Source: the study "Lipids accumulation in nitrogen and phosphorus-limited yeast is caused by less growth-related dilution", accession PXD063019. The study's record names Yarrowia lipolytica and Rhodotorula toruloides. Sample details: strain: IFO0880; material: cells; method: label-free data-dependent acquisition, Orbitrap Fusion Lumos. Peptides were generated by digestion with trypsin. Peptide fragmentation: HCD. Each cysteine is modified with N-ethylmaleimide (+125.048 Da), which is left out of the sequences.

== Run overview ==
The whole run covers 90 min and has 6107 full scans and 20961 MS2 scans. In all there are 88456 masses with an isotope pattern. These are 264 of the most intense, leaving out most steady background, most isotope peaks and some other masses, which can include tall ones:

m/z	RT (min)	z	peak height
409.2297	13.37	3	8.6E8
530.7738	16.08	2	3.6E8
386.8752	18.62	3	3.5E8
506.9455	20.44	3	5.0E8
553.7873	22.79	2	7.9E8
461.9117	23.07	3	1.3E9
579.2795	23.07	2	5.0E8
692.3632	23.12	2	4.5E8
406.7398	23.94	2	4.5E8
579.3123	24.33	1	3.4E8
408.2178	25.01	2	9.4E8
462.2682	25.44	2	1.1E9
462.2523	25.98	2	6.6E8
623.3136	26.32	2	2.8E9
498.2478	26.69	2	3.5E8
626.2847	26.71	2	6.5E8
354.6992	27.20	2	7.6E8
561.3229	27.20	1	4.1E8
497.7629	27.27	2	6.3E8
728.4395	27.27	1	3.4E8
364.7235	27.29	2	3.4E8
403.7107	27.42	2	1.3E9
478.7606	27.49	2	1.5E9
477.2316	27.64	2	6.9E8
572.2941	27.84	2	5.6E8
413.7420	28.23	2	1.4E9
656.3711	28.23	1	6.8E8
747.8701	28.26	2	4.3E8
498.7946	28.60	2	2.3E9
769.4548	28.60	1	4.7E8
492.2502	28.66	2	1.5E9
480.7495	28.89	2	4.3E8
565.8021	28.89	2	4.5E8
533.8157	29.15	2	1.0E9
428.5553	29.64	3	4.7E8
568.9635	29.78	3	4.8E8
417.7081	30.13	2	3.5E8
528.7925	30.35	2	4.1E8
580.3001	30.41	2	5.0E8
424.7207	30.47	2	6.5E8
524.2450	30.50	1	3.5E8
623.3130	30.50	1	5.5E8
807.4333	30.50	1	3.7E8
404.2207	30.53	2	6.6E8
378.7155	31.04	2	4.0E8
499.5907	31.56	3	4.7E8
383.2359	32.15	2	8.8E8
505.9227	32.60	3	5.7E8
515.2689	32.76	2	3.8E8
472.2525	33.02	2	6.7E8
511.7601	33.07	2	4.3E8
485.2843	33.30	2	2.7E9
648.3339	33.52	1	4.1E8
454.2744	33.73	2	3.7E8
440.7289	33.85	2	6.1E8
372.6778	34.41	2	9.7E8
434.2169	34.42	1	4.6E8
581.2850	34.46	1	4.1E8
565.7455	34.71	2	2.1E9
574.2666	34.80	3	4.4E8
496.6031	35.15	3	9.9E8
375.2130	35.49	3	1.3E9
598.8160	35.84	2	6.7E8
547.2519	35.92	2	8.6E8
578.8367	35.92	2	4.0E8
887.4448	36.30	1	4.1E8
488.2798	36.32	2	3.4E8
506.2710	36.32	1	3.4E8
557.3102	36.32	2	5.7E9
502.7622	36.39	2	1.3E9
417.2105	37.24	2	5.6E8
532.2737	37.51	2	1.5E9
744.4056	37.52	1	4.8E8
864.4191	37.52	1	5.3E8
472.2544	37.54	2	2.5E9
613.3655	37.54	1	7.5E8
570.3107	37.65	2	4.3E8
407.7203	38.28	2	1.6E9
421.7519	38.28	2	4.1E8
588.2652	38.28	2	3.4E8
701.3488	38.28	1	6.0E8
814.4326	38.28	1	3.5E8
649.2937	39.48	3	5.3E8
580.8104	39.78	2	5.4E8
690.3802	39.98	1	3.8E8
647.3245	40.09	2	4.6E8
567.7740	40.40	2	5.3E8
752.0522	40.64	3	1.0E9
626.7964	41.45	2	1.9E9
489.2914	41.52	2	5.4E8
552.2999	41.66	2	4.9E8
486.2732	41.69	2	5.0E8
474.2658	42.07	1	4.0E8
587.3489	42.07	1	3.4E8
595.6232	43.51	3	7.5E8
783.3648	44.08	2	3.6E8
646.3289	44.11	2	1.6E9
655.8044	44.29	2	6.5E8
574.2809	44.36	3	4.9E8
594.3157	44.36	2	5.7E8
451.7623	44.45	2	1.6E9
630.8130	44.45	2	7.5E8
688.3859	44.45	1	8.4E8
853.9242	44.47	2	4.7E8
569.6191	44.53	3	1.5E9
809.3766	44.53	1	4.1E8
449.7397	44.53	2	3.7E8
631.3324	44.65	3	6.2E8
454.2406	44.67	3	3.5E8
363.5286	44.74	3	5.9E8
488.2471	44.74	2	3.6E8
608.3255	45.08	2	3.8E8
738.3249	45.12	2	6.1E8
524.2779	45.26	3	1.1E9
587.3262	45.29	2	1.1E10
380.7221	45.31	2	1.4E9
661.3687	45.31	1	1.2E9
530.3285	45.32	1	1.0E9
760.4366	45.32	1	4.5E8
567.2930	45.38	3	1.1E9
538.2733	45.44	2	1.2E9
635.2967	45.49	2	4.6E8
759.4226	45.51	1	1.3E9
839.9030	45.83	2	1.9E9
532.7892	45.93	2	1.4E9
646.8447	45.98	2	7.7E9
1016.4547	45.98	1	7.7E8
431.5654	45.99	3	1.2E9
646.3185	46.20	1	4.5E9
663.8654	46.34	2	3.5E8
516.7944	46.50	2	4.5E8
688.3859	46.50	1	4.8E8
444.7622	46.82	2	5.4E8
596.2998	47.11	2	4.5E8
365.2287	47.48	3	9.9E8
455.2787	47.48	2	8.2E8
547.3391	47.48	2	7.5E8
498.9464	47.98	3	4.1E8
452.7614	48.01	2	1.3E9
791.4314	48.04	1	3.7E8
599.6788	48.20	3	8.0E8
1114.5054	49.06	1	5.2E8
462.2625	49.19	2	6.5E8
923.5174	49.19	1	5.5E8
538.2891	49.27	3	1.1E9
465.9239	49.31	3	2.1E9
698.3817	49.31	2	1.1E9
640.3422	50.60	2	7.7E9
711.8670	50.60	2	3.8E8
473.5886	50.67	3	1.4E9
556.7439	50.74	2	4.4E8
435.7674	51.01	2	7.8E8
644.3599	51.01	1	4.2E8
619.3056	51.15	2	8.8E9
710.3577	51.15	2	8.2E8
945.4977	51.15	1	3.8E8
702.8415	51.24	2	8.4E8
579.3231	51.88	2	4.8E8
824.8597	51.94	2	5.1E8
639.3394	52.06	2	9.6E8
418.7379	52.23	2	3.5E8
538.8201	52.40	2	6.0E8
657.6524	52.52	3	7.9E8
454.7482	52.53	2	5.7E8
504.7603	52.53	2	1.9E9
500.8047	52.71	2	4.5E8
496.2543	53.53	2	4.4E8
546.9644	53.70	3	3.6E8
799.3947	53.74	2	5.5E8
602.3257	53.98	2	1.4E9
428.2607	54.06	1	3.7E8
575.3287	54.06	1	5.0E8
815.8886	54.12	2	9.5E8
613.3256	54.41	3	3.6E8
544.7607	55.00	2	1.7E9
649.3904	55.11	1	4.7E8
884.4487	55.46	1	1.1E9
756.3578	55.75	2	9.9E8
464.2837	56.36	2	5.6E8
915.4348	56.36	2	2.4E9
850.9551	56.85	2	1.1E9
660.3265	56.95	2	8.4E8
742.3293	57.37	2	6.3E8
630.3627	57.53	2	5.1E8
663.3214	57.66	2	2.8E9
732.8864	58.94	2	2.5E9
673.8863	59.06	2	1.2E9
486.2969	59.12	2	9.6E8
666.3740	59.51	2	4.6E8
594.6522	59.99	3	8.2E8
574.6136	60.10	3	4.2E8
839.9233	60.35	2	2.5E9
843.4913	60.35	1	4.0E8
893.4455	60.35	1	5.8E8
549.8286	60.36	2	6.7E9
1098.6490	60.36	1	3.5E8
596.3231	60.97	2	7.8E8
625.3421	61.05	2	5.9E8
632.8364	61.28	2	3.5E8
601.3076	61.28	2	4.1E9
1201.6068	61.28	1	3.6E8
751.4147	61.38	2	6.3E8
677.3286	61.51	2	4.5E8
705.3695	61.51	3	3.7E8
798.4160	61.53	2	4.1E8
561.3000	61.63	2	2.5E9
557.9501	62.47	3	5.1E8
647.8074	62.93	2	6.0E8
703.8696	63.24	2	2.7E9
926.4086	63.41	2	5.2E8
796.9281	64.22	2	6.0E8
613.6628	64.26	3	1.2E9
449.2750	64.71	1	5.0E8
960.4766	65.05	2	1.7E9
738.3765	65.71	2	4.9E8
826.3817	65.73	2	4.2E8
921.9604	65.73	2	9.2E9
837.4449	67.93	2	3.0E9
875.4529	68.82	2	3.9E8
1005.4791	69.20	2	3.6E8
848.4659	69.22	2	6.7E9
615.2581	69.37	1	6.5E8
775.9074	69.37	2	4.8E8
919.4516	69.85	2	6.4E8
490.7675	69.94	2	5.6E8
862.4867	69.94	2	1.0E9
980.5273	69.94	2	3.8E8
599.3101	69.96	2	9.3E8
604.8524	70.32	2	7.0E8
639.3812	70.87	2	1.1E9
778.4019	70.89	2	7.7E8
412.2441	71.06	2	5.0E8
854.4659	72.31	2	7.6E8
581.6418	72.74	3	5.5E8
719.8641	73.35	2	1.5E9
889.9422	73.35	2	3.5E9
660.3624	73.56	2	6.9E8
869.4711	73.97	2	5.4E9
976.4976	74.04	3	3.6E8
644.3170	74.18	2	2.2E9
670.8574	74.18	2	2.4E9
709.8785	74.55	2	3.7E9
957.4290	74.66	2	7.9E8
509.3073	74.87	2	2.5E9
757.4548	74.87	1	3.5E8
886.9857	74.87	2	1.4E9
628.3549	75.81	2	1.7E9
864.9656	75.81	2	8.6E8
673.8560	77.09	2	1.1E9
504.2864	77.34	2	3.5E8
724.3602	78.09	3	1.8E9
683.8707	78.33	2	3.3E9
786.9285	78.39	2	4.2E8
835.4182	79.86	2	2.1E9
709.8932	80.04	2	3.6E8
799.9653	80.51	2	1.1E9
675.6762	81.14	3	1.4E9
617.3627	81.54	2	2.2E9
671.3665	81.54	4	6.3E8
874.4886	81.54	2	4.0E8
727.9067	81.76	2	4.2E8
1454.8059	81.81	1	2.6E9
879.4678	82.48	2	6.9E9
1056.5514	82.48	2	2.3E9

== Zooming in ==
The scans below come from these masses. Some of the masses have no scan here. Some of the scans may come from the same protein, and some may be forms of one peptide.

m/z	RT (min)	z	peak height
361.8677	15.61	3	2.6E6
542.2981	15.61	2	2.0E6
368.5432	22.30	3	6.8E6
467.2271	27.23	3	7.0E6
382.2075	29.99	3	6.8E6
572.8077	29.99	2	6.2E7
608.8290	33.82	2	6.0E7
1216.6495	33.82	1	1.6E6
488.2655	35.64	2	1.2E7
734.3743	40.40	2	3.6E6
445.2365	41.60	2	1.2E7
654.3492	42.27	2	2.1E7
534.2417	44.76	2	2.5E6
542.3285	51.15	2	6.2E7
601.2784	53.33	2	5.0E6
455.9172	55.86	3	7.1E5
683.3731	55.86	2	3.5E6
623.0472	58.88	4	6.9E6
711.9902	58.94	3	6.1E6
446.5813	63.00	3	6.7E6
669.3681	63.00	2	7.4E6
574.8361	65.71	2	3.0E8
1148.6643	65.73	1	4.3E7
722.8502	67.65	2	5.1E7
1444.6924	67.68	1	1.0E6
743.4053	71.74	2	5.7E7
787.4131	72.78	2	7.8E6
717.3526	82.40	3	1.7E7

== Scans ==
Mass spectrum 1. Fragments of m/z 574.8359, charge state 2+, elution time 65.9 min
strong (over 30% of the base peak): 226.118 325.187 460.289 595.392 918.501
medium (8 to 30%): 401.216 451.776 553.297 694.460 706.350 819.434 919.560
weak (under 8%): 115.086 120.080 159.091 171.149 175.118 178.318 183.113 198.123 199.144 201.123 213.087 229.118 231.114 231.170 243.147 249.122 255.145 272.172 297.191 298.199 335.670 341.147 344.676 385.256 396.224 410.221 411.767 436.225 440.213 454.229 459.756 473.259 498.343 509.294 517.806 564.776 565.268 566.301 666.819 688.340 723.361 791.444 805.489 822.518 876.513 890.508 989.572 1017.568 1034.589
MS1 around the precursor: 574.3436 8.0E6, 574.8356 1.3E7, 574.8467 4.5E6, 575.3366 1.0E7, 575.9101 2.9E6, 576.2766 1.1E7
Peptide: RYTPSTIVVL, probability 0.90
From: NADH dehydrogenase [ubiquinone] 1 alpha subcomplex subunit 13 (FGENESH: predicted gene_8.268, A0A0K3CIT1)
Marked peaks: y2 = 231.170 | b6 = 706.350 | b7 = 819.434 | b7++ = 410.221 | b8 = 918.501 | b8++ = 459.756 | b9 = 1017.568 | b9++ = 509.294 | b6-H2O = 688.340 | b6-H2O++ = 344.676 | b7-H2O++ = 401.216 | a7 = 791.444 | a8 = 890.508 | a9 = 989.572

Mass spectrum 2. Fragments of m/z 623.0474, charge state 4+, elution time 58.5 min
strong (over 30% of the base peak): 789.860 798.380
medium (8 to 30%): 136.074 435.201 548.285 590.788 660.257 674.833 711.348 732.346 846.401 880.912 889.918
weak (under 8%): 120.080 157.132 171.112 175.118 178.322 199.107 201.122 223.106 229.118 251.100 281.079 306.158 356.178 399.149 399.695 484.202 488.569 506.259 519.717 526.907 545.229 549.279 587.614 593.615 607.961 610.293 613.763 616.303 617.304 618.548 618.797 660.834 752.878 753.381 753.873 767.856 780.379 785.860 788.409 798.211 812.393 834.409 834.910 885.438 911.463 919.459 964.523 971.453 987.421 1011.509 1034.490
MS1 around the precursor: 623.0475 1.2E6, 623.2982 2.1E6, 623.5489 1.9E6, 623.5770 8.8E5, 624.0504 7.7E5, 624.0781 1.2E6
Peptide: TGRDDDPVRPAPADDISYLEMR, probability 0.99
From: Proteophosphoglycan ppg4 (FGENESH: predicted gene_5.406, A0A0K3CEM5)
Marked peaks: y1 = 175.118 | y2 = 306.158 | y3 = 435.201 | y4 = 548.285 | y5 = 711.348 | y5++ = 356.178 | y6 = 798.380 | y6++ = 399.695 | y7 = 911.463 | b5 = 545.229 | b6 = 660.257 | b11++ = 590.788 | b13++ = 674.833 | b14++ = 732.346 | b14+++ = 488.569 | b15++ = 789.860 | b15+++ = 526.907 | b16++ = 846.401 | b17++ = 889.918 | b17+++ = 593.615 | b18++ = 971.453 | b17-H2O++ = 880.912 | prec-H2O++++ = 618.548 | prec-NH3++++ = 618.797 | int. IS = 201.122 | int. SY-CO = 223.106 | int. DI = 229.118 | int. SY = 251.100 | int. PADD = 399.149 | Imm-Y = 136.074

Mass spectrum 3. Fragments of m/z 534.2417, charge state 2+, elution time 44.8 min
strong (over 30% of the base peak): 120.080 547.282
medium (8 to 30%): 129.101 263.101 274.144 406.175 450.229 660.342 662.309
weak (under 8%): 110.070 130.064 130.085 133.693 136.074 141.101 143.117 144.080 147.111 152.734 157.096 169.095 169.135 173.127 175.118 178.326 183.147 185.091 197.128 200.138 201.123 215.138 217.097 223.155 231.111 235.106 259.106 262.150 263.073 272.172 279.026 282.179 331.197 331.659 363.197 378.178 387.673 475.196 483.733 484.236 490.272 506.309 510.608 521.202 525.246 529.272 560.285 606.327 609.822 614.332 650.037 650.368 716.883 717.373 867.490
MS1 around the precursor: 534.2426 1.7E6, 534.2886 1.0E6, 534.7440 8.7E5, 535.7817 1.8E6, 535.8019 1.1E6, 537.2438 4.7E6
Peptide: [-18.0106]-EFFDPSTSR, probability 0.75
From: AAA+ ATPase domain-containing protein (AAT19DRAFT_11767, A0A2S9ZWJ3), if the peptide is right
Marked peaks: y1 = 175.118 | y2 = 262.150 | y3 = 363.197 | y4 = 450.229 | y5 = 547.282 | y5++ = 274.144 | y6 = 662.309 | y6++ = 331.659 | b2 = 259.106 | b3 = 406.175 | b4 = 521.202 | y5-H2O = 529.272 | a2 = 231.111 | a3 = 378.178 | int. PS-CO = 157.096 | int. PS = 185.091 | int. FD-CO = 235.106 | int. FD = 263.101 | Imm-F = 120.080

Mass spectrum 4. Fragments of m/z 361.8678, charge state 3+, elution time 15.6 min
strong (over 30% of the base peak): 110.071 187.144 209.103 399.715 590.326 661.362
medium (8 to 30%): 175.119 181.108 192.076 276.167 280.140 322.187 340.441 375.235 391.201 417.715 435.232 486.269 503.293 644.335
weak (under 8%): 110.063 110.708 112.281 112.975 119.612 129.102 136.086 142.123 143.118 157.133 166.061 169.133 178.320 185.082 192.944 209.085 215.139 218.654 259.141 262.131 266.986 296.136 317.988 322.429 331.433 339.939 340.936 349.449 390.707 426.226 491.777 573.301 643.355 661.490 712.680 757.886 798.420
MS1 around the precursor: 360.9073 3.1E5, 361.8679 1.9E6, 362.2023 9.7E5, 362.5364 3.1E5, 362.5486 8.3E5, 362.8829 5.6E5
Peptide: TLAHASQVTR, probability 0.99
From: C2 domain protein (Rt10032_c01g0153, A0A511K820)
Marked peaks: y1 = 175.119 | y2 = 276.167 | y3 = 375.235 | y4 = 503.293 | y5 = 590.326 | y6 = 661.362 | y7 = 798.420 | y7++ = 399.715 | y8++ = 435.232 | y9++ = 491.777 | b2 = 215.139 | y2-NH3 = 259.141 | y4-NH3 = 486.269 | y5-NH3 = 573.301 | y6-H2O = 643.355 | y6-NH3 = 644.335 | y7-H2O++ = 390.707 | y7-NH3++ = 391.201 | y8-H2O++ = 426.226 | a2 = 187.144 | int. AH-CO = 181.108 | int. AH = 209.103 | int. AHA = 280.140 | int. HAS = 296.136 | int. LAH = 322.187 | Imm-H = 110.071

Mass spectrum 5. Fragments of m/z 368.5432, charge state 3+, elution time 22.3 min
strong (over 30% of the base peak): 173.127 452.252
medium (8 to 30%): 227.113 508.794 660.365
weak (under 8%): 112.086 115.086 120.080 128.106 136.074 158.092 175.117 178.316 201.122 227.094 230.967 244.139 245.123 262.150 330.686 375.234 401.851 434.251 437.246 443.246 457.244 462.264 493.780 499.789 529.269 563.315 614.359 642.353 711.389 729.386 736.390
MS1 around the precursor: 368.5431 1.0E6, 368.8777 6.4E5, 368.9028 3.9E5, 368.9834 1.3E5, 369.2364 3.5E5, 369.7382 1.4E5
Peptide: SLSRPTSISR, probability 0.99
From: BY PROTMAP: gi|472582757|gb|EMS20428.1| copper-fist transcription factor [Rhodosporidium toruloides NP11] gi|647402012|emb|CDR48319.1| RHTO0S17e01112g1_1 [Rhodosporidium toruloides] (FGENESH: predicted gene_13.103, A0A0K3CNZ5)
Marked peaks: y1 = 175.117 | y2 = 262.150 | y3 = 375.234 | y4 = 462.264 | y5 = 563.315 | y6 = 660.365 | y6++ = 330.686 | y8++ = 452.252 | y9++ = 508.794 | b2 = 201.122 | b6 = 642.353 | b7 = 729.386 | y1-NH3 = 158.092 | y2-H2O = 244.139 | y2-NH3 = 245.123 | y8-H2O++ = 443.246 | y9-H2O++ = 499.789 | a2 = 173.127 | a6 = 614.359 | Imm-R-NH3 = 112.086

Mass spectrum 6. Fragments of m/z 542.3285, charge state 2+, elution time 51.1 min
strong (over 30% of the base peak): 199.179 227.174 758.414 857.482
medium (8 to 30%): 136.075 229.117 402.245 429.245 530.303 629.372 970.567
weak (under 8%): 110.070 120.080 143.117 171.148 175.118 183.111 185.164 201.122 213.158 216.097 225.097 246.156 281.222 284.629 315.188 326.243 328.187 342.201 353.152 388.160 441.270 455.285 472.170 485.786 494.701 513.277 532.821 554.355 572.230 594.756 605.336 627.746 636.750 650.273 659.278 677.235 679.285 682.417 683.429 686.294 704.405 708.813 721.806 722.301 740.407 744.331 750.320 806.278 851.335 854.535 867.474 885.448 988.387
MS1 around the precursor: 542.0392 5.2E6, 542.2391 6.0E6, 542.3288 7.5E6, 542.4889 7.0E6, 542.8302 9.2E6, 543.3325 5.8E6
Peptide: ILVEVQGVAR, probability 0.99
From: BY PROTMAP: gi|472586126|gb|EMS23654.1| Legume-like lectin [Rhodosporidium toruloides NP11] gi|647397790|emb|CDR41054.1| RHTO0S05e11254g1_1 [Rhodosporidium toruloides] (FGENESH: predicted gene_12.327, A0A0K3CSZ4)
Marked peaks: y1 = 175.118 | y2 = 246.156 | y4 = 402.245 | y5 = 530.303 | y6 = 629.372 | y6++ = 315.188 | y7 = 758.414 | y8 = 857.482 | y8++ = 429.245 | y9 = 970.567 | y9++ = 485.786 | b2 = 227.174 | b3 = 326.243 | b4 = 455.285 | b5 = 554.355 | b6 = 682.417 | y5-NH3 = 513.277 | y7-H2O = 740.407 | a2 = 199.179 | int. LV-CO = 185.164 | int. VE-CO = 201.122 | int. LV = 213.158 | int. VE = 229.117 | int. VEV = 328.187 | int. LVE = 342.201 | int. LVEV = 441.270

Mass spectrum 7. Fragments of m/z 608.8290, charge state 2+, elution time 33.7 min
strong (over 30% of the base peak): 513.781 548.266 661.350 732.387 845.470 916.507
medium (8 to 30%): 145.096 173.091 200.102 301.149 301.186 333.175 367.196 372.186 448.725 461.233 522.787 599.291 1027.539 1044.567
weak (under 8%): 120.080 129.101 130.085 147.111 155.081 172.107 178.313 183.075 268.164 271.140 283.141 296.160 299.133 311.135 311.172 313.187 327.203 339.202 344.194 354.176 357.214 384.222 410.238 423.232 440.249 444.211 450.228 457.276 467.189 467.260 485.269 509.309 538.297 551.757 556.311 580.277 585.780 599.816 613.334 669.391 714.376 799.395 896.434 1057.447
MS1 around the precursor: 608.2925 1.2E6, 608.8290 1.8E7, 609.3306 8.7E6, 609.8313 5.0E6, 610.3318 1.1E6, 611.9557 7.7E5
Peptide: TAQALALSQGEK, probability 0.99
From: AAA+ ATPase domain-containing protein (AAT19DRAFT_11767, A0A2S9ZWJ3)
Marked peaks: y1 = 147.111 | y3 = 333.175 | y4 = 461.233 | y5 = 548.266 | y6 = 661.350 | y7 = 732.387 | y8 = 845.470 | y9 = 916.507 | y10 = 1044.567 | y10++ = 522.787 | b2 = 173.091 | b3 = 301.149 | b4 = 372.186 | b5 = 485.269 | b6 = 556.311 | b7 = 669.391 | y1-H2O = 129.101 | y1-NH3 = 130.085 | y4-NH3 = 444.211 | y7-H2O = 714.376 | y10-NH3 = 1027.539 | y10-H2O++ = 513.781 | b2-H2O = 155.081 | b3-H2O = 283.141 | b4-H2O = 354.176 | b5-H2O = 467.260 | b6-H2O = 538.297 | a2 = 145.096 | a4 = 344.194 | a5 = 457.276 | prec-H2O++ = 599.816 | int. AQ-CO = 172.107 | int. AQ = 200.102 | int. AQA = 271.140 | int. QAL = 313.187 | int. AQAL = 384.222

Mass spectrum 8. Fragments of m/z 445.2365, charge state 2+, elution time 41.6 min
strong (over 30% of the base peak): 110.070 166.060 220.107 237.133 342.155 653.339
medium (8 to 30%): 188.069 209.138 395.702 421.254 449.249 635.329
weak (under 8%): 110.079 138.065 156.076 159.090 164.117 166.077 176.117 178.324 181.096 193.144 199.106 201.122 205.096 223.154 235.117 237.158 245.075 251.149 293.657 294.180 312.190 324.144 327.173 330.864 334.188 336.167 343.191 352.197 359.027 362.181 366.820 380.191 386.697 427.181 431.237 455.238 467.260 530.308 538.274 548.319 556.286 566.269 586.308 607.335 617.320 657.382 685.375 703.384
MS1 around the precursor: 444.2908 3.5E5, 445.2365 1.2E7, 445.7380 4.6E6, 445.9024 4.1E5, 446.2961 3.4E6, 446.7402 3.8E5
Peptide: VHPTLHW, probability 0.99
From: Proteophosphoglycan ppg4 (FGENESH: predicted gene_5.406, A0A0K3CEM5)
Marked peaks: y1 = 205.096 | y2 = 342.155 | y3 = 455.238 | y4 = 556.286 | y5 = 653.339 | y5++ = 327.173 | y6++ = 395.702 | b2 = 237.133 | b3 = 334.188 | b5 = 548.319 | b6 = 685.375 | b6++ = 343.191 | y2-H2O = 324.144 | y4-H2O = 538.274 | y5-H2O = 635.329 | y6-H2O++ = 386.697 | b5-H2O = 530.308 | a2 = 209.138 | a6 = 657.382 | int. PT-H2O = 181.096 | int. PT = 199.106 | int. LH-CO = 223.154 | int. HP = 235.117 | int. LH = 251.149 | int. PTL-H2O = 294.180 | int. PTL = 312.190 | int. HPT = 336.167 | int. TLH = 352.197 | int. HPTL = 449.249 | Imm-H = 110.070 | Imm-W = 159.090

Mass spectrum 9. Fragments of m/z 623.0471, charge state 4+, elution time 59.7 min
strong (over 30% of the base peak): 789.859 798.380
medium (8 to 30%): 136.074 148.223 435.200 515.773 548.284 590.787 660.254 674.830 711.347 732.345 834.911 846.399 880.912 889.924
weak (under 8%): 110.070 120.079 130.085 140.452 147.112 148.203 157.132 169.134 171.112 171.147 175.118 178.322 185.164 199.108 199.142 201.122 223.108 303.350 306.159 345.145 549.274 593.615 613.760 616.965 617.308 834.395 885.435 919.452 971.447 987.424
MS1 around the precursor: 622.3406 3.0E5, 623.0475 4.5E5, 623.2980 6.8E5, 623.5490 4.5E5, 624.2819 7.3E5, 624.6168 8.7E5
Same precursor as scan 2. The peaks in common include scan 2's b17+++, b18++, y1, y2, y3, y4, y5 and y6.
Peptide: TGRDDDPVRPAPADDISYLEMR, probability 0.99
From: Proteophosphoglycan ppg4 (FGENESH: predicted gene_5.406, A0A0K3CEM5)
Marked peaks: y1 = 175.118 | y2 = 306.159 | y3 = 435.200 | y4 = 548.284 | y5 = 711.347 | y6 = 798.380 | b6 = 660.254 | b11++ = 590.787 | b13++ = 674.830 | b14++ = 732.345 | b15++ = 789.859 | b16++ = 846.399 | b17++ = 889.924 | b17+++ = 593.615 | b18++ = 971.447 | b17-H2O++ = 880.912 | int. IS = 201.122 | Imm-Y = 136.074

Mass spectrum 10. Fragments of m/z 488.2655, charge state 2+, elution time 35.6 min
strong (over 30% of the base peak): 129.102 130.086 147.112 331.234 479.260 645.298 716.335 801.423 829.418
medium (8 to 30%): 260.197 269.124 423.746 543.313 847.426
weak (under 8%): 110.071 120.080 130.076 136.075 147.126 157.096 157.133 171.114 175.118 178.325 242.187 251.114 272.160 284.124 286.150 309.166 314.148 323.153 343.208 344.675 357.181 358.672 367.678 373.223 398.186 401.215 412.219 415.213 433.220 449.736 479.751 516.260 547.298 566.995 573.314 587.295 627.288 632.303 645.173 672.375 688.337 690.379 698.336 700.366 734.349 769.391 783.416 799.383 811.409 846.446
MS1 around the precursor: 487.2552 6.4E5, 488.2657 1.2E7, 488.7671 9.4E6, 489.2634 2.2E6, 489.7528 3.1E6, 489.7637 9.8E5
Peptide: ERFPDALK, probability 0.99
From: RHTO0S11e04984g1_1 (RHTO0S_11e04984g, A0A061BFP3)
Marked peaks: y1 = 147.112 | y2 = 260.197 | y3 = 331.234 | y5 = 543.313 | y5++ = 272.160 | y6 = 690.379 | y7++ = 423.746 | b2 = 286.150 | b3 = 433.220 | b5 = 645.298 | b5++ = 323.153 | b6 = 716.335 | b6++ = 358.672 | b7 = 829.418 | b7++ = 415.213 | y1-H2O = 129.102 | y1-NH3 = 130.086 | y2-H2O = 242.187 | y6-H2O = 672.375 | b2-NH3 = 269.124 | b5-H2O = 627.288 | b5-H2O++ = 314.148 | b7-H2O = 811.409 | a6 = 688.337 | a7 = 801.423 | prec-H2O++ = 479.260 | prec-NH3++ = 479.751 | int. PDA = 284.124 | Imm-F = 120.080

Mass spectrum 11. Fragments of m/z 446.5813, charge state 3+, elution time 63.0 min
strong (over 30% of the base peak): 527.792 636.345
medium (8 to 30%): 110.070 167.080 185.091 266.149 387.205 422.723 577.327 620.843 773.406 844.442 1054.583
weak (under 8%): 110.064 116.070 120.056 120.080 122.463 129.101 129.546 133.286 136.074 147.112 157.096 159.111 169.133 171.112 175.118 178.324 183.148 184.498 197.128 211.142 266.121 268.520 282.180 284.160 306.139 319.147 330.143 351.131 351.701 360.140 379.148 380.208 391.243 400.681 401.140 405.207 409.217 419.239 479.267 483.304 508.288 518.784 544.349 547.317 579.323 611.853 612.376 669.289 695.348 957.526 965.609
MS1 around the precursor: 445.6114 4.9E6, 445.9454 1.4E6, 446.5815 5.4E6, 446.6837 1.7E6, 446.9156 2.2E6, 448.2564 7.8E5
Peptide: PSVPLAHGAVFSR, probability 0.99
From: BY PROTMAP: gi|472586126|gb|EMS23654.1| Legume-like lectin [Rhodosporidium toruloides NP11] gi|647397790|emb|CDR41054.1| RHTO0S05e11254g1_1 [Rhodosporidium toruloides] (FGENESH: predicted gene_12.327, A0A0K3CSZ4)
Marked peaks: y1 = 175.118 | y3 = 409.217 | y4 = 508.288 | y5 = 579.323 | y6 = 636.345 | y7 = 773.406 | y7++ = 387.205 | y8 = 844.442 | y8++ = 422.723 | y9 = 957.526 | y9++ = 479.267 | y10 = 1054.583 | y10++ = 527.792 | y11++ = 577.327 | y12++ = 620.843 | b2 = 185.091 | b3 = 284.160 | b7++ = 351.701 | b8++ = 380.208 | y10-H2O++ = 518.784 | b2-H2O = 167.080 | b3-H2O = 266.149 | b6-H2O = 547.317 | a2 = 157.096 | int. VP-CO = 169.133 | int. AV = 171.112 | int. PL-CO = 183.148 | int. VP = 197.128 | int. PL = 211.142 | int. PLA = 282.180 | int. PLAH = 419.239 | Imm-H = 110.070 | Imm-F = 120.080

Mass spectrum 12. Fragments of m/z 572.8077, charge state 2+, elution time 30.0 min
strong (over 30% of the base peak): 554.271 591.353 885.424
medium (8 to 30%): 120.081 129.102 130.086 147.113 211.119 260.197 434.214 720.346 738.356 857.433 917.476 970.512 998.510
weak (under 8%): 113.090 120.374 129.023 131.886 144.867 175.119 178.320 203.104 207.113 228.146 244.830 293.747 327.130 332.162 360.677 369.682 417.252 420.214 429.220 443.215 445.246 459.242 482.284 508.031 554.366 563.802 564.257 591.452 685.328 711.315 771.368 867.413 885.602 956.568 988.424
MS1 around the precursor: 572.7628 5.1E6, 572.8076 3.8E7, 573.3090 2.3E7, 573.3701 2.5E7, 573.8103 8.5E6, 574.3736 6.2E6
Peptide: ARPNDPSFIK, probability 0.99
From: Squalene synthase (FGENESH: predicted gene_9.285, A0A0K3CJE1)
Marked peaks: y1 = 147.113 | y2 = 260.197 | y5 = 591.353 | y8 = 917.476 | y8++ = 459.242 | b2 = 228.146 | b5 = 554.271 | b7 = 738.356 | b7++ = 369.682 | b8 = 885.424 | b8++ = 443.215 | b9 = 998.510 | y1-H2O = 129.102 | y1-NH3 = 130.086 | b2-NH3 = 211.119 | b7-H2O = 720.346 | b7-H2O++ = 360.677 | b8-H2O = 867.413 | b8-H2O++ = 434.214 | a8 = 857.433 | a9 = 970.512 | prec-H2O++ = 563.802 | int. PND = 327.130 | int. PSF = 332.162 | int. PSFI = 445.246 | Imm-F = 120.081

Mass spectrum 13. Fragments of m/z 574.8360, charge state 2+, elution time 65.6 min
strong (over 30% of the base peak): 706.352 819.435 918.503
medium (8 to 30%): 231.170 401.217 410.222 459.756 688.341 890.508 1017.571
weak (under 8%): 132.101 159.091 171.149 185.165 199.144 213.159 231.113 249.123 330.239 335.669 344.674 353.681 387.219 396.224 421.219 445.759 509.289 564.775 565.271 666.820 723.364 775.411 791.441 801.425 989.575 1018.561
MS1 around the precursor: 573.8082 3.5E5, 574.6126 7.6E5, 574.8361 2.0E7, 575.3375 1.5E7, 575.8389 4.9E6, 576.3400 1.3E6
Same precursor as scan 1 and at about the same time. Shared peaks include that scan's b6, b7, b7++, b8, b8++, b9, b9++ and y2.
Peptide: RYTPSTIVVL, probability 0.99
From: NADH dehydrogenase [ubiquinone] 1 alpha subcomplex subunit 13 (FGENESH: predicted gene_8.268, A0A0K3CIT1)
Marked peaks: y1 = 132.101 | y2 = 231.170 | y3 = 330.239 | b3 = 421.219 | b6 = 706.352 | b6++ = 353.681 | b7 = 819.435 | b7++ = 410.222 | b8 = 918.503 | b8++ = 459.756 | b9 = 1017.571 | b9++ = 509.289 | y2-H2O = 213.159 | b6-H2O = 688.341 | b6-H2O++ = 344.674 | b7-H2O = 801.425 | b7-H2O++ = 401.217 | a7 = 791.441 | a8 = 890.508 | a9 = 989.575 | int. VV-CO = 171.149 | int. VV = 199.144

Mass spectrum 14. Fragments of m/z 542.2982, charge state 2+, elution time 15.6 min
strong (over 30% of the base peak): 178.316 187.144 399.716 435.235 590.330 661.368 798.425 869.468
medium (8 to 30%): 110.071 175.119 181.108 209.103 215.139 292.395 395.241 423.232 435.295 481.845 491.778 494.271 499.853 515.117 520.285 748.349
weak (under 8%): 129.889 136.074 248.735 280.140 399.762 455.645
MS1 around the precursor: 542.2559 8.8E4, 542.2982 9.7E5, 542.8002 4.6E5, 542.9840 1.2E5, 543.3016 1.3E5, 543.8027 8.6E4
The same neutral mass as scan 4, in a different charge state and at about the same time. Shared peaks include scan 4's b2, y1, y5, y6, y7, y7++, y8++ and y9++.
Peptide: TLAHASQVTR, probability 0.99
From: C2 domain protein (Rt10032_c01g0153, A0A511K820)
Marked peaks: y1 = 175.119 | y5 = 590.330 | y6 = 661.368 | y7 = 798.425 | y7++ = 399.716 | y8 = 869.468 | y8++ = 435.235 | y9++ = 491.778 | b2 = 215.139 | b4 = 423.232 | b5 = 494.271 | a2 = 187.144 | a4 = 395.241 | int. AH-CO = 181.108 | int. AH = 209.103 | int. AHA = 280.140 | Imm-H = 110.071

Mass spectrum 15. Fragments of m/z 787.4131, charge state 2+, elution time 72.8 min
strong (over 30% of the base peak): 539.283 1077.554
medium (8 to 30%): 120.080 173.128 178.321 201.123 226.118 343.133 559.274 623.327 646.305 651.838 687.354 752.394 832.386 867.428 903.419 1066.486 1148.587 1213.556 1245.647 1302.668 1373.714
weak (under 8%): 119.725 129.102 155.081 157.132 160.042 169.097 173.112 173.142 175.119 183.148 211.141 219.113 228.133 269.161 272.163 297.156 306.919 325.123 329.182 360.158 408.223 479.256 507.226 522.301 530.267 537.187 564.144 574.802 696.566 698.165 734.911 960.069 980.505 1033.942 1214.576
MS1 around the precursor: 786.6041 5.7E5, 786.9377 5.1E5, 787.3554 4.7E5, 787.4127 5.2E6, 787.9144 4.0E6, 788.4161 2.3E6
Peptide: SLAGPAPIDTESFLR, probability 0.99
From: Uncharacterized protein (FGENESH: predicted gene_2.486, A0A0K3CE51)
Marked peaks: y1 = 175.119 | y4 = 522.301 | y6 = 752.394 | y7 = 867.428 | y8 = 980.505 | y9 = 1077.554 | y9++ = 539.283 | y10 = 1148.587 | y10++ = 574.802 | y11 = 1245.647 | y11++ = 623.327 | y12 = 1302.668 | y12++ = 651.838 | y13 = 1373.714 | y13++ = 687.354 | b2 = 201.123 | b3 = 272.163 | b4 = 329.182 | b5-H2O = 408.223 | b6-H2O = 479.256 | a2 = 173.128 | int. GP = 155.081 | int. PA = 169.097 | int. AGP = 226.118 | int. AGPA = 297.156 | Imm-F = 120.080

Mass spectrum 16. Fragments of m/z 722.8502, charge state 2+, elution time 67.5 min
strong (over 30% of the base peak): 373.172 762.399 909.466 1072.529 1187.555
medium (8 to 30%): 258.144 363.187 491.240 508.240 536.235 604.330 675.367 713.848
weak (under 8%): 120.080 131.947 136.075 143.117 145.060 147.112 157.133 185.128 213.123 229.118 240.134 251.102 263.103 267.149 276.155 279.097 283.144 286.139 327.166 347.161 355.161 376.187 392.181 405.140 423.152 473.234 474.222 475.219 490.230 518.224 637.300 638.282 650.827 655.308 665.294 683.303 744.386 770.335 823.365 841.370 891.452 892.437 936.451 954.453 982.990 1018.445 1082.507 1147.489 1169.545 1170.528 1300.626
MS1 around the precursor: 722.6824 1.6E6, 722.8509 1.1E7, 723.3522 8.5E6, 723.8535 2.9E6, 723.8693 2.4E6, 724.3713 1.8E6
Peptide: SGLDYFSALQSEK, probability 0.99
From: RHTO0S11e04984g1_1 (RHTO0S_11e04984g, A0A061BFP3)
Marked peaks: y1 = 147.112 | y2 = 276.155 | y3 = 363.187 | y4 = 491.240 | y5 = 604.330 | y6 = 675.367 | y7 = 762.399 | y8 = 909.466 | y9 = 1072.529 | y10 = 1187.555 | y11++ = 650.827 | b2 = 145.060 | b3 = 258.144 | b4 = 373.172 | b5 = 536.235 | b6 = 683.303 | b7 = 770.335 | b8 = 841.370 | b9 = 954.453 | b10 = 1082.507 | b11 = 1169.545 | y4-H2O = 473.234 | y4-NH3 = 474.222 | y7-H2O = 744.386 | y8-H2O = 891.452 | y8-NH3 = 892.437 | y10-NH3 = 1170.528 | b3-H2O = 240.134 | b4-H2O = 355.161 | b5-H2O = 518.224 | b6-H2O = 665.294 | b8-H2O = 823.365 | b9-H2O = 936.451 | a5 = 508.240 | a6 = 655.308 | prec-H2O++ = 713.848 | int. AL-CO = 157.133 | int. AL = 185.128 | int. LD = 229.118 | int. DY-CO = 251.102 | int. DY = 279.097 | int. GLD = 286.139 | int. LDY = 392.181 | Imm-F = 120.080 | Imm-Y = 136.075

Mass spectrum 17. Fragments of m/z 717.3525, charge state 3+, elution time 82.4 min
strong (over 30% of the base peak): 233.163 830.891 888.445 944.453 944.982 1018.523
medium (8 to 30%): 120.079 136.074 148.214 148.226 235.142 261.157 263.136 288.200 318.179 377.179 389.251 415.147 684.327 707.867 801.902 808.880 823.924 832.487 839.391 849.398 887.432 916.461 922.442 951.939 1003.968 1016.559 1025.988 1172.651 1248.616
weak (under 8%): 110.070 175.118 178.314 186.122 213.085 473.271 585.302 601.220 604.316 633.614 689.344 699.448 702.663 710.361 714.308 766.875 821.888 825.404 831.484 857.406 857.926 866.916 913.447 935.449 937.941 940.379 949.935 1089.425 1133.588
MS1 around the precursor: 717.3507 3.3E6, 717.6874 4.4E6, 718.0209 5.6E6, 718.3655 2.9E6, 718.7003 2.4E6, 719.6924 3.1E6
Peptide: unidentified

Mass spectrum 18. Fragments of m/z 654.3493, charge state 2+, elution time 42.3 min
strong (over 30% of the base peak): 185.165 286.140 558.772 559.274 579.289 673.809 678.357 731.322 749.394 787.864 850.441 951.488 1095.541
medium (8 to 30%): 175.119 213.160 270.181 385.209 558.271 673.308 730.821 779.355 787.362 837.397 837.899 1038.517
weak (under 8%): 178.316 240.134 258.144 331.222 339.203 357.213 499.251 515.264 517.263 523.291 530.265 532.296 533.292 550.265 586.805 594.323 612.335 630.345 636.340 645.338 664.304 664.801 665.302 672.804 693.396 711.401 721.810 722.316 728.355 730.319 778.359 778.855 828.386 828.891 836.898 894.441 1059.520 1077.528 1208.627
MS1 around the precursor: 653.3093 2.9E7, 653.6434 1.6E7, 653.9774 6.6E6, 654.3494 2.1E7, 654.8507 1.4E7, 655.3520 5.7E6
Peptide: VLGSTTAVPSYGR, probability 0.99
From: RHTO0S11e04984g1_1 (RHTO0S_11e04984g, A0A061BFP3)
Marked peaks: y1 = 175.119 | y5 = 579.289 | y6 = 678.357 | y7 = 749.394 | y8 = 850.441 | y9 = 951.488 | y10 = 1038.517 | y11 = 1095.541 | y12 = 1208.627 | b2 = 213.160 | b3 = 270.181 | b4 = 357.213 | b7 = 630.345 | y11-H2O = 1077.528 | b4-H2O = 339.203 | b7-H2O = 612.335 | b8-H2O = 711.401 | a2 = 185.165 | int. LGS-H2O = 240.134 | int. LGS = 258.144

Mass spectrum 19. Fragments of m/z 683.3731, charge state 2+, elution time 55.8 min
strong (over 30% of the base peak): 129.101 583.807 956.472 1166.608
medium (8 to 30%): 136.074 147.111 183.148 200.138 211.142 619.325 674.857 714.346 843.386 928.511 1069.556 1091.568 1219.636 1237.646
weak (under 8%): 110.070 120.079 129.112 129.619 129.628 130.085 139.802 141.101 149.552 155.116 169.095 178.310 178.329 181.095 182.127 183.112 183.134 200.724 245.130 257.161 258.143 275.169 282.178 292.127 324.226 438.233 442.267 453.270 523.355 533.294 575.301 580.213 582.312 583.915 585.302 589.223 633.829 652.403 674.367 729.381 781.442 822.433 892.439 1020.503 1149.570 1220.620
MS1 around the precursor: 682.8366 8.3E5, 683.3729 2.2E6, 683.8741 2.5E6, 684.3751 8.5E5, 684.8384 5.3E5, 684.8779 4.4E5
Peptide: KAPLLEEFYQK, probability 0.99
From: Squalene synthase (FGENESH: predicted gene_9.285, A0A0K3CJE1)
Marked peaks: y1 = 147.111 | y2 = 275.169 | y3 = 438.233 | y4 = 585.302 | y5 = 714.346 | y6 = 843.386 | y7 = 956.472 | y8 = 1069.556 | y9 = 1166.608 | y9++ = 583.807 | y10 = 1237.646 | y10++ = 619.325 | b2 = 200.138 | b5 = 523.355 | b6 = 652.403 | b7 = 781.442 | b8 = 928.511 | b9 = 1091.568 | b10 = 1219.636 | y1-H2O = 129.101 | y1-NH3 = 130.085 | y2-H2O = 257.161 | y2-NH3 = 258.143 | y9-NH3 = 1149.570 | y9-NH3++ = 575.301 | y10-NH3 = 1220.620 | b2-H2O = 182.127 | b2-NH3 = 183.112 | prec-H2O++ = 674.367 | prec-NH3++ = 674.857 | int. AP-CO = 141.101 | int. AP = 169.095 | int. PL-CO = 183.148 | int. PL = 211.142 | int. APL = 282.178 | int. YQ = 292.127 | int. PLL = 324.226 | int. PLLE = 453.270 | int. PLLEE = 582.312 | int. PLLEEF = 729.381 | Imm-F = 120.079 | Imm-Y = 136.074

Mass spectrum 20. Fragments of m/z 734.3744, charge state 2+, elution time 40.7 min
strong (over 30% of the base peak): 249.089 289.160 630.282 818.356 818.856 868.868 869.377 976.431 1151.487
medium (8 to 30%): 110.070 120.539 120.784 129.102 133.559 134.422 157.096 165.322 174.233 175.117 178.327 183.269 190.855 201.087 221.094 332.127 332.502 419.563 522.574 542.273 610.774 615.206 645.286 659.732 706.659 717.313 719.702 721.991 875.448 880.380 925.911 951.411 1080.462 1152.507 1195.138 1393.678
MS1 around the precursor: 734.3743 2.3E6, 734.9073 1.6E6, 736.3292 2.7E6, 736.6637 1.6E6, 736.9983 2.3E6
Peptide: unknown
Seems to contain ions of: M[+15.9949]TTLTPSYHAEAYSPEDNR (3+), giving y1 = 175.117 | b2 = 249.089 | y2 = 289.160 | y5 = 630.282 | y6 = 717.313 | y7 = 880.380 | y8 = 951.411 | y9 = 1080.462

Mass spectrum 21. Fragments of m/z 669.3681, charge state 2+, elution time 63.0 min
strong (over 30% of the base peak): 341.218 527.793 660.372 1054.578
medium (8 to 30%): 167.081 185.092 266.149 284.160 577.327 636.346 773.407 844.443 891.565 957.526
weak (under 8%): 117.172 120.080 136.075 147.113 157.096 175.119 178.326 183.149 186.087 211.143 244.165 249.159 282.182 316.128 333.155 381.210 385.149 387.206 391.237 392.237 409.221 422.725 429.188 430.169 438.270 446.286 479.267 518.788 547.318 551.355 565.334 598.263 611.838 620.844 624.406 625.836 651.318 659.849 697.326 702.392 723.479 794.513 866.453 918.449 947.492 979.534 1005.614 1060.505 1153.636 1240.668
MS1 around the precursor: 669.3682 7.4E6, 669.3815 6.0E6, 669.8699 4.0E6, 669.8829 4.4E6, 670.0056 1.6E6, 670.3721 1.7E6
The same neutral mass as scan 11, at another charge and at about the same time. Recurring here: that scan's y8, y8++, y9, y9++, y10, y10++, y11++ and y12++.
Peptide: PSVPLAHGAVFSR, probability 0.99
From: BY PROTMAP: gi|472586126|gb|EMS23654.1| Legume-like lectin [Rhodosporidium toruloides NP11] gi|647397790|emb|CDR41054.1| RHTO0S05e11254g1_1 [Rhodosporidium toruloides] (FGENESH: predicted gene_12.327, A0A0K3CSZ4)
Marked peaks: y1 = 175.119 | y3 = 409.221 | y6 = 636.346 | y7 = 773.407 | y7++ = 387.206 | y8 = 844.443 | y8++ = 422.725 | y9 = 957.526 | y9++ = 479.267 | y10 = 1054.578 | y10++ = 527.793 | y11 = 1153.636 | y11++ = 577.327 | y12 = 1240.668 | y12++ = 620.844 | b2 = 185.092 | b3 = 284.160 | b4 = 381.210 | b6 = 565.334 | b7 = 702.392 | y10-H2O++ = 518.788 | y12-H2O++ = 611.838 | b2-H2O = 167.081 | b3-H2O = 266.149 | b6-H2O = 547.318 | a2 = 157.096 | int. PL-CO = 183.149 | int. PL = 211.143 | int. PLA = 282.182 | Imm-F = 120.080

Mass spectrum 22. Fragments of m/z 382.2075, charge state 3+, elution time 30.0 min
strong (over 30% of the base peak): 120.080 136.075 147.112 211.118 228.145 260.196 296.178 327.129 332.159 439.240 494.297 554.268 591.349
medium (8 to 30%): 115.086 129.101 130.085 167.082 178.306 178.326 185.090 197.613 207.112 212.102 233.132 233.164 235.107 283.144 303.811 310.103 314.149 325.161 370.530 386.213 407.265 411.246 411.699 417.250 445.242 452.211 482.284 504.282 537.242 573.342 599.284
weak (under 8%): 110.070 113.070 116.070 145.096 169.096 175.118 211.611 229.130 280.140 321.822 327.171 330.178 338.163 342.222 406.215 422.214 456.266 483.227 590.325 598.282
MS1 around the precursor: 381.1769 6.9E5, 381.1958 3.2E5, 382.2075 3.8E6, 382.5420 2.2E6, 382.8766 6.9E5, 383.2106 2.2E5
Same neutral mass as scan 12, at another charge and at about the same time. The peaks in common include that scan's b2, b5, y1, y2 and y5.
Peptide: ARPNDPSFIK, probability 0.99
From: Squalene synthase (FGENESH: predicted gene_9.285, A0A0K3CJE1)
Marked peaks: y1 = 147.112 | y2 = 260.196 | y3 = 407.265 | y4 = 494.297 | y5 = 591.349 | y5++ = 296.178 | b2 = 228.145 | b4 = 439.240 | b5 = 554.268 | y1-H2O = 129.101 | y1-NH3 = 130.085 | y5-H2O = 573.342 | b2-NH3 = 211.118 | b4-NH3 = 422.214 | b4-NH3++ = 211.611 | b5-NH3 = 537.242 | a4 = 411.246 | int. PS-H2O = 167.082 | int. PS = 185.090 | int. SF-CO = 207.112 | int. PN = 212.102 | int. SF = 235.107 | int. PSF-H2O = 314.149 | int. PND = 327.129 | int. PSF = 332.159 | int. PSFI = 445.242 | int. RPND = 483.227 | Imm-F = 120.080

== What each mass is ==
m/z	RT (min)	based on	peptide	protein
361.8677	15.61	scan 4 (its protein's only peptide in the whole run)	TLAHASQVTR	C2 domain protein (A0A511K820) (rests on one peptide)
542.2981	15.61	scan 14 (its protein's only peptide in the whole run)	TLAHASQVTR	C2 domain protein (A0A511K820) (rests on one peptide)
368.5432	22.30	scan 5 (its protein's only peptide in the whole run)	SLSRPTSISR	BY PROTMAP: gi|472582757|gb|EMS20428.1| copper-fist transcription factor [Rhodosporidium toruloides NP11] gi|647402012|emb|CDR48319.1| RHTO0S17e01112g1_1 [Rhodosporidium toruloides] (A0A0K3CNZ5) (rests on one peptide)
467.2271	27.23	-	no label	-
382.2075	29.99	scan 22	ARPNDPSFIK	Squalene synthase (A0A0K3CJE1)
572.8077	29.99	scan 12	ARPNDPSFIK	Squalene synthase (A0A0K3CJE1)
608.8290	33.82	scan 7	TAQALALSQGEK	AAA+ ATPase domain-containing protein (A0A2S9ZWJ3)
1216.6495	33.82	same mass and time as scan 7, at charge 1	TAQALALSQGEK	AAA+ ATPase domain-containing protein (A0A2S9ZWJ3)
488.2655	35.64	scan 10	ERFPDALK	RHTO0S11e04984g1_1 (A0A061BFP3)
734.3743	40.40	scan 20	no label	-
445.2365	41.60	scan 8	VHPTLHW	Proteophosphoglycan ppg4 (A0A0K3CEM5)
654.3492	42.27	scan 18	VLGSTTAVPSYGR	RHTO0S11e04984g1_1 (A0A061BFP3)
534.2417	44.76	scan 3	[-18.0106]-EFFDPSTSR (uncertain)	AAA+ ATPase domain-containing protein (A0A2S9ZWJ3), if the peptide is right
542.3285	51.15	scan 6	ILVEVQGVAR	BY PROTMAP: gi|472586126|gb|EMS23654.1| Legume-like lectin [Rhodosporidium toruloides NP11] gi|647397790|emb|CDR41054.1| RHTO0S05e11254g1_1 [Rhodosporidium toruloides] (A0A0K3CSZ4)
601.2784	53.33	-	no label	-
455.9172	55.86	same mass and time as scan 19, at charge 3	KAPLLEEFYQK	Squalene synthase (A0A0K3CJE1)
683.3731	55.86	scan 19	KAPLLEEFYQK	Squalene synthase (A0A0K3CJE1)
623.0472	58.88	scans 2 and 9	TGRDDDPVRPAPADDISYLEMR	Proteophosphoglycan ppg4 (A0A0K3CEM5)
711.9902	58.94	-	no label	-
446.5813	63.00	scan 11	PSVPLAHGAVFSR	BY PROTMAP: gi|472586126|gb|EMS23654.1| Legume-like lectin [Rhodosporidium toruloides NP11] gi|647397790|emb|CDR41054.1| RHTO0S05e11254g1_1 [Rhodosporidium toruloides] (A0A0K3CSZ4)
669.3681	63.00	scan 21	PSVPLAHGAVFSR	BY PROTMAP: gi|472586126|gb|EMS23654.1| Legume-like lectin [Rhodosporidium toruloides NP11] gi|647397790|emb|CDR41054.1| RHTO0S05e11254g1_1 [Rhodosporidium toruloides] (A0A0K3CSZ4)
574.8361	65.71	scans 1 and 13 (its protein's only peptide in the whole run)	RYTPSTIVVL	NADH dehydrogenase [ubiquinone] 1 alpha subcomplex subunit 13 (A0A0K3CIT1) (rests on one peptide)
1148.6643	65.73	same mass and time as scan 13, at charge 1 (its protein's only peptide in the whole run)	RYTPSTIVVL	NADH dehydrogenase [ubiquinone] 1 alpha subcomplex subunit 13 (A0A0K3CIT1) (rests on one peptide)
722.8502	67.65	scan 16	SGLDYFSALQSEK	RHTO0S11e04984g1_1 (A0A061BFP3)
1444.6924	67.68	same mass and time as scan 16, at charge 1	SGLDYFSALQSEK	RHTO0S11e04984g1_1 (A0A061BFP3)
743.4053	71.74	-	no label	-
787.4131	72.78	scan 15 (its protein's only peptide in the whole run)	SLAGPAPIDTESFLR	Uncharacterized protein (A0A0K3CE51) (rests on one peptide)
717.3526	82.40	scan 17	no label	-

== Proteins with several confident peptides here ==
- Scans 2, 8 and 9: 2 peptides of Proteophosphoglycan ppg4 (FGENESH: predicted gene_5.406, A0A0K3CEM5). These scans cover residues 241-247 and 413-434 of its 730 residues.
- Scans 6, 11 and 21: 2 peptides of BY PROTMAP: gi|472586126|gb|EMS23654.1| Legume-like lectin [Rhodosporidium toruloides NP11] gi|647397790|emb|CDR41054.1| RHTO0S05e11254g1_1 [Rhodosporidium toruloides] (FGENESH: predicted gene_12.327, A0A0K3CSZ4). These scans cover residues 71-83 and 473-482 of its 556 residues.
- Scans 10, 16 and 18: 3 peptides of RHTO0S11e04984g1_1 (RHTO0S_11e04984g, A0A061BFP3). These scans cover residues 62-74, 82-89 and 454-466 of its 1085 residues.
- Scans 12, 19 and 22: 2 peptides of Squalene synthase (FGENESH: predicted gene_9.285, A0A0K3CJE1). These scans cover residues 103-113 and 369-378 of its 506 residues.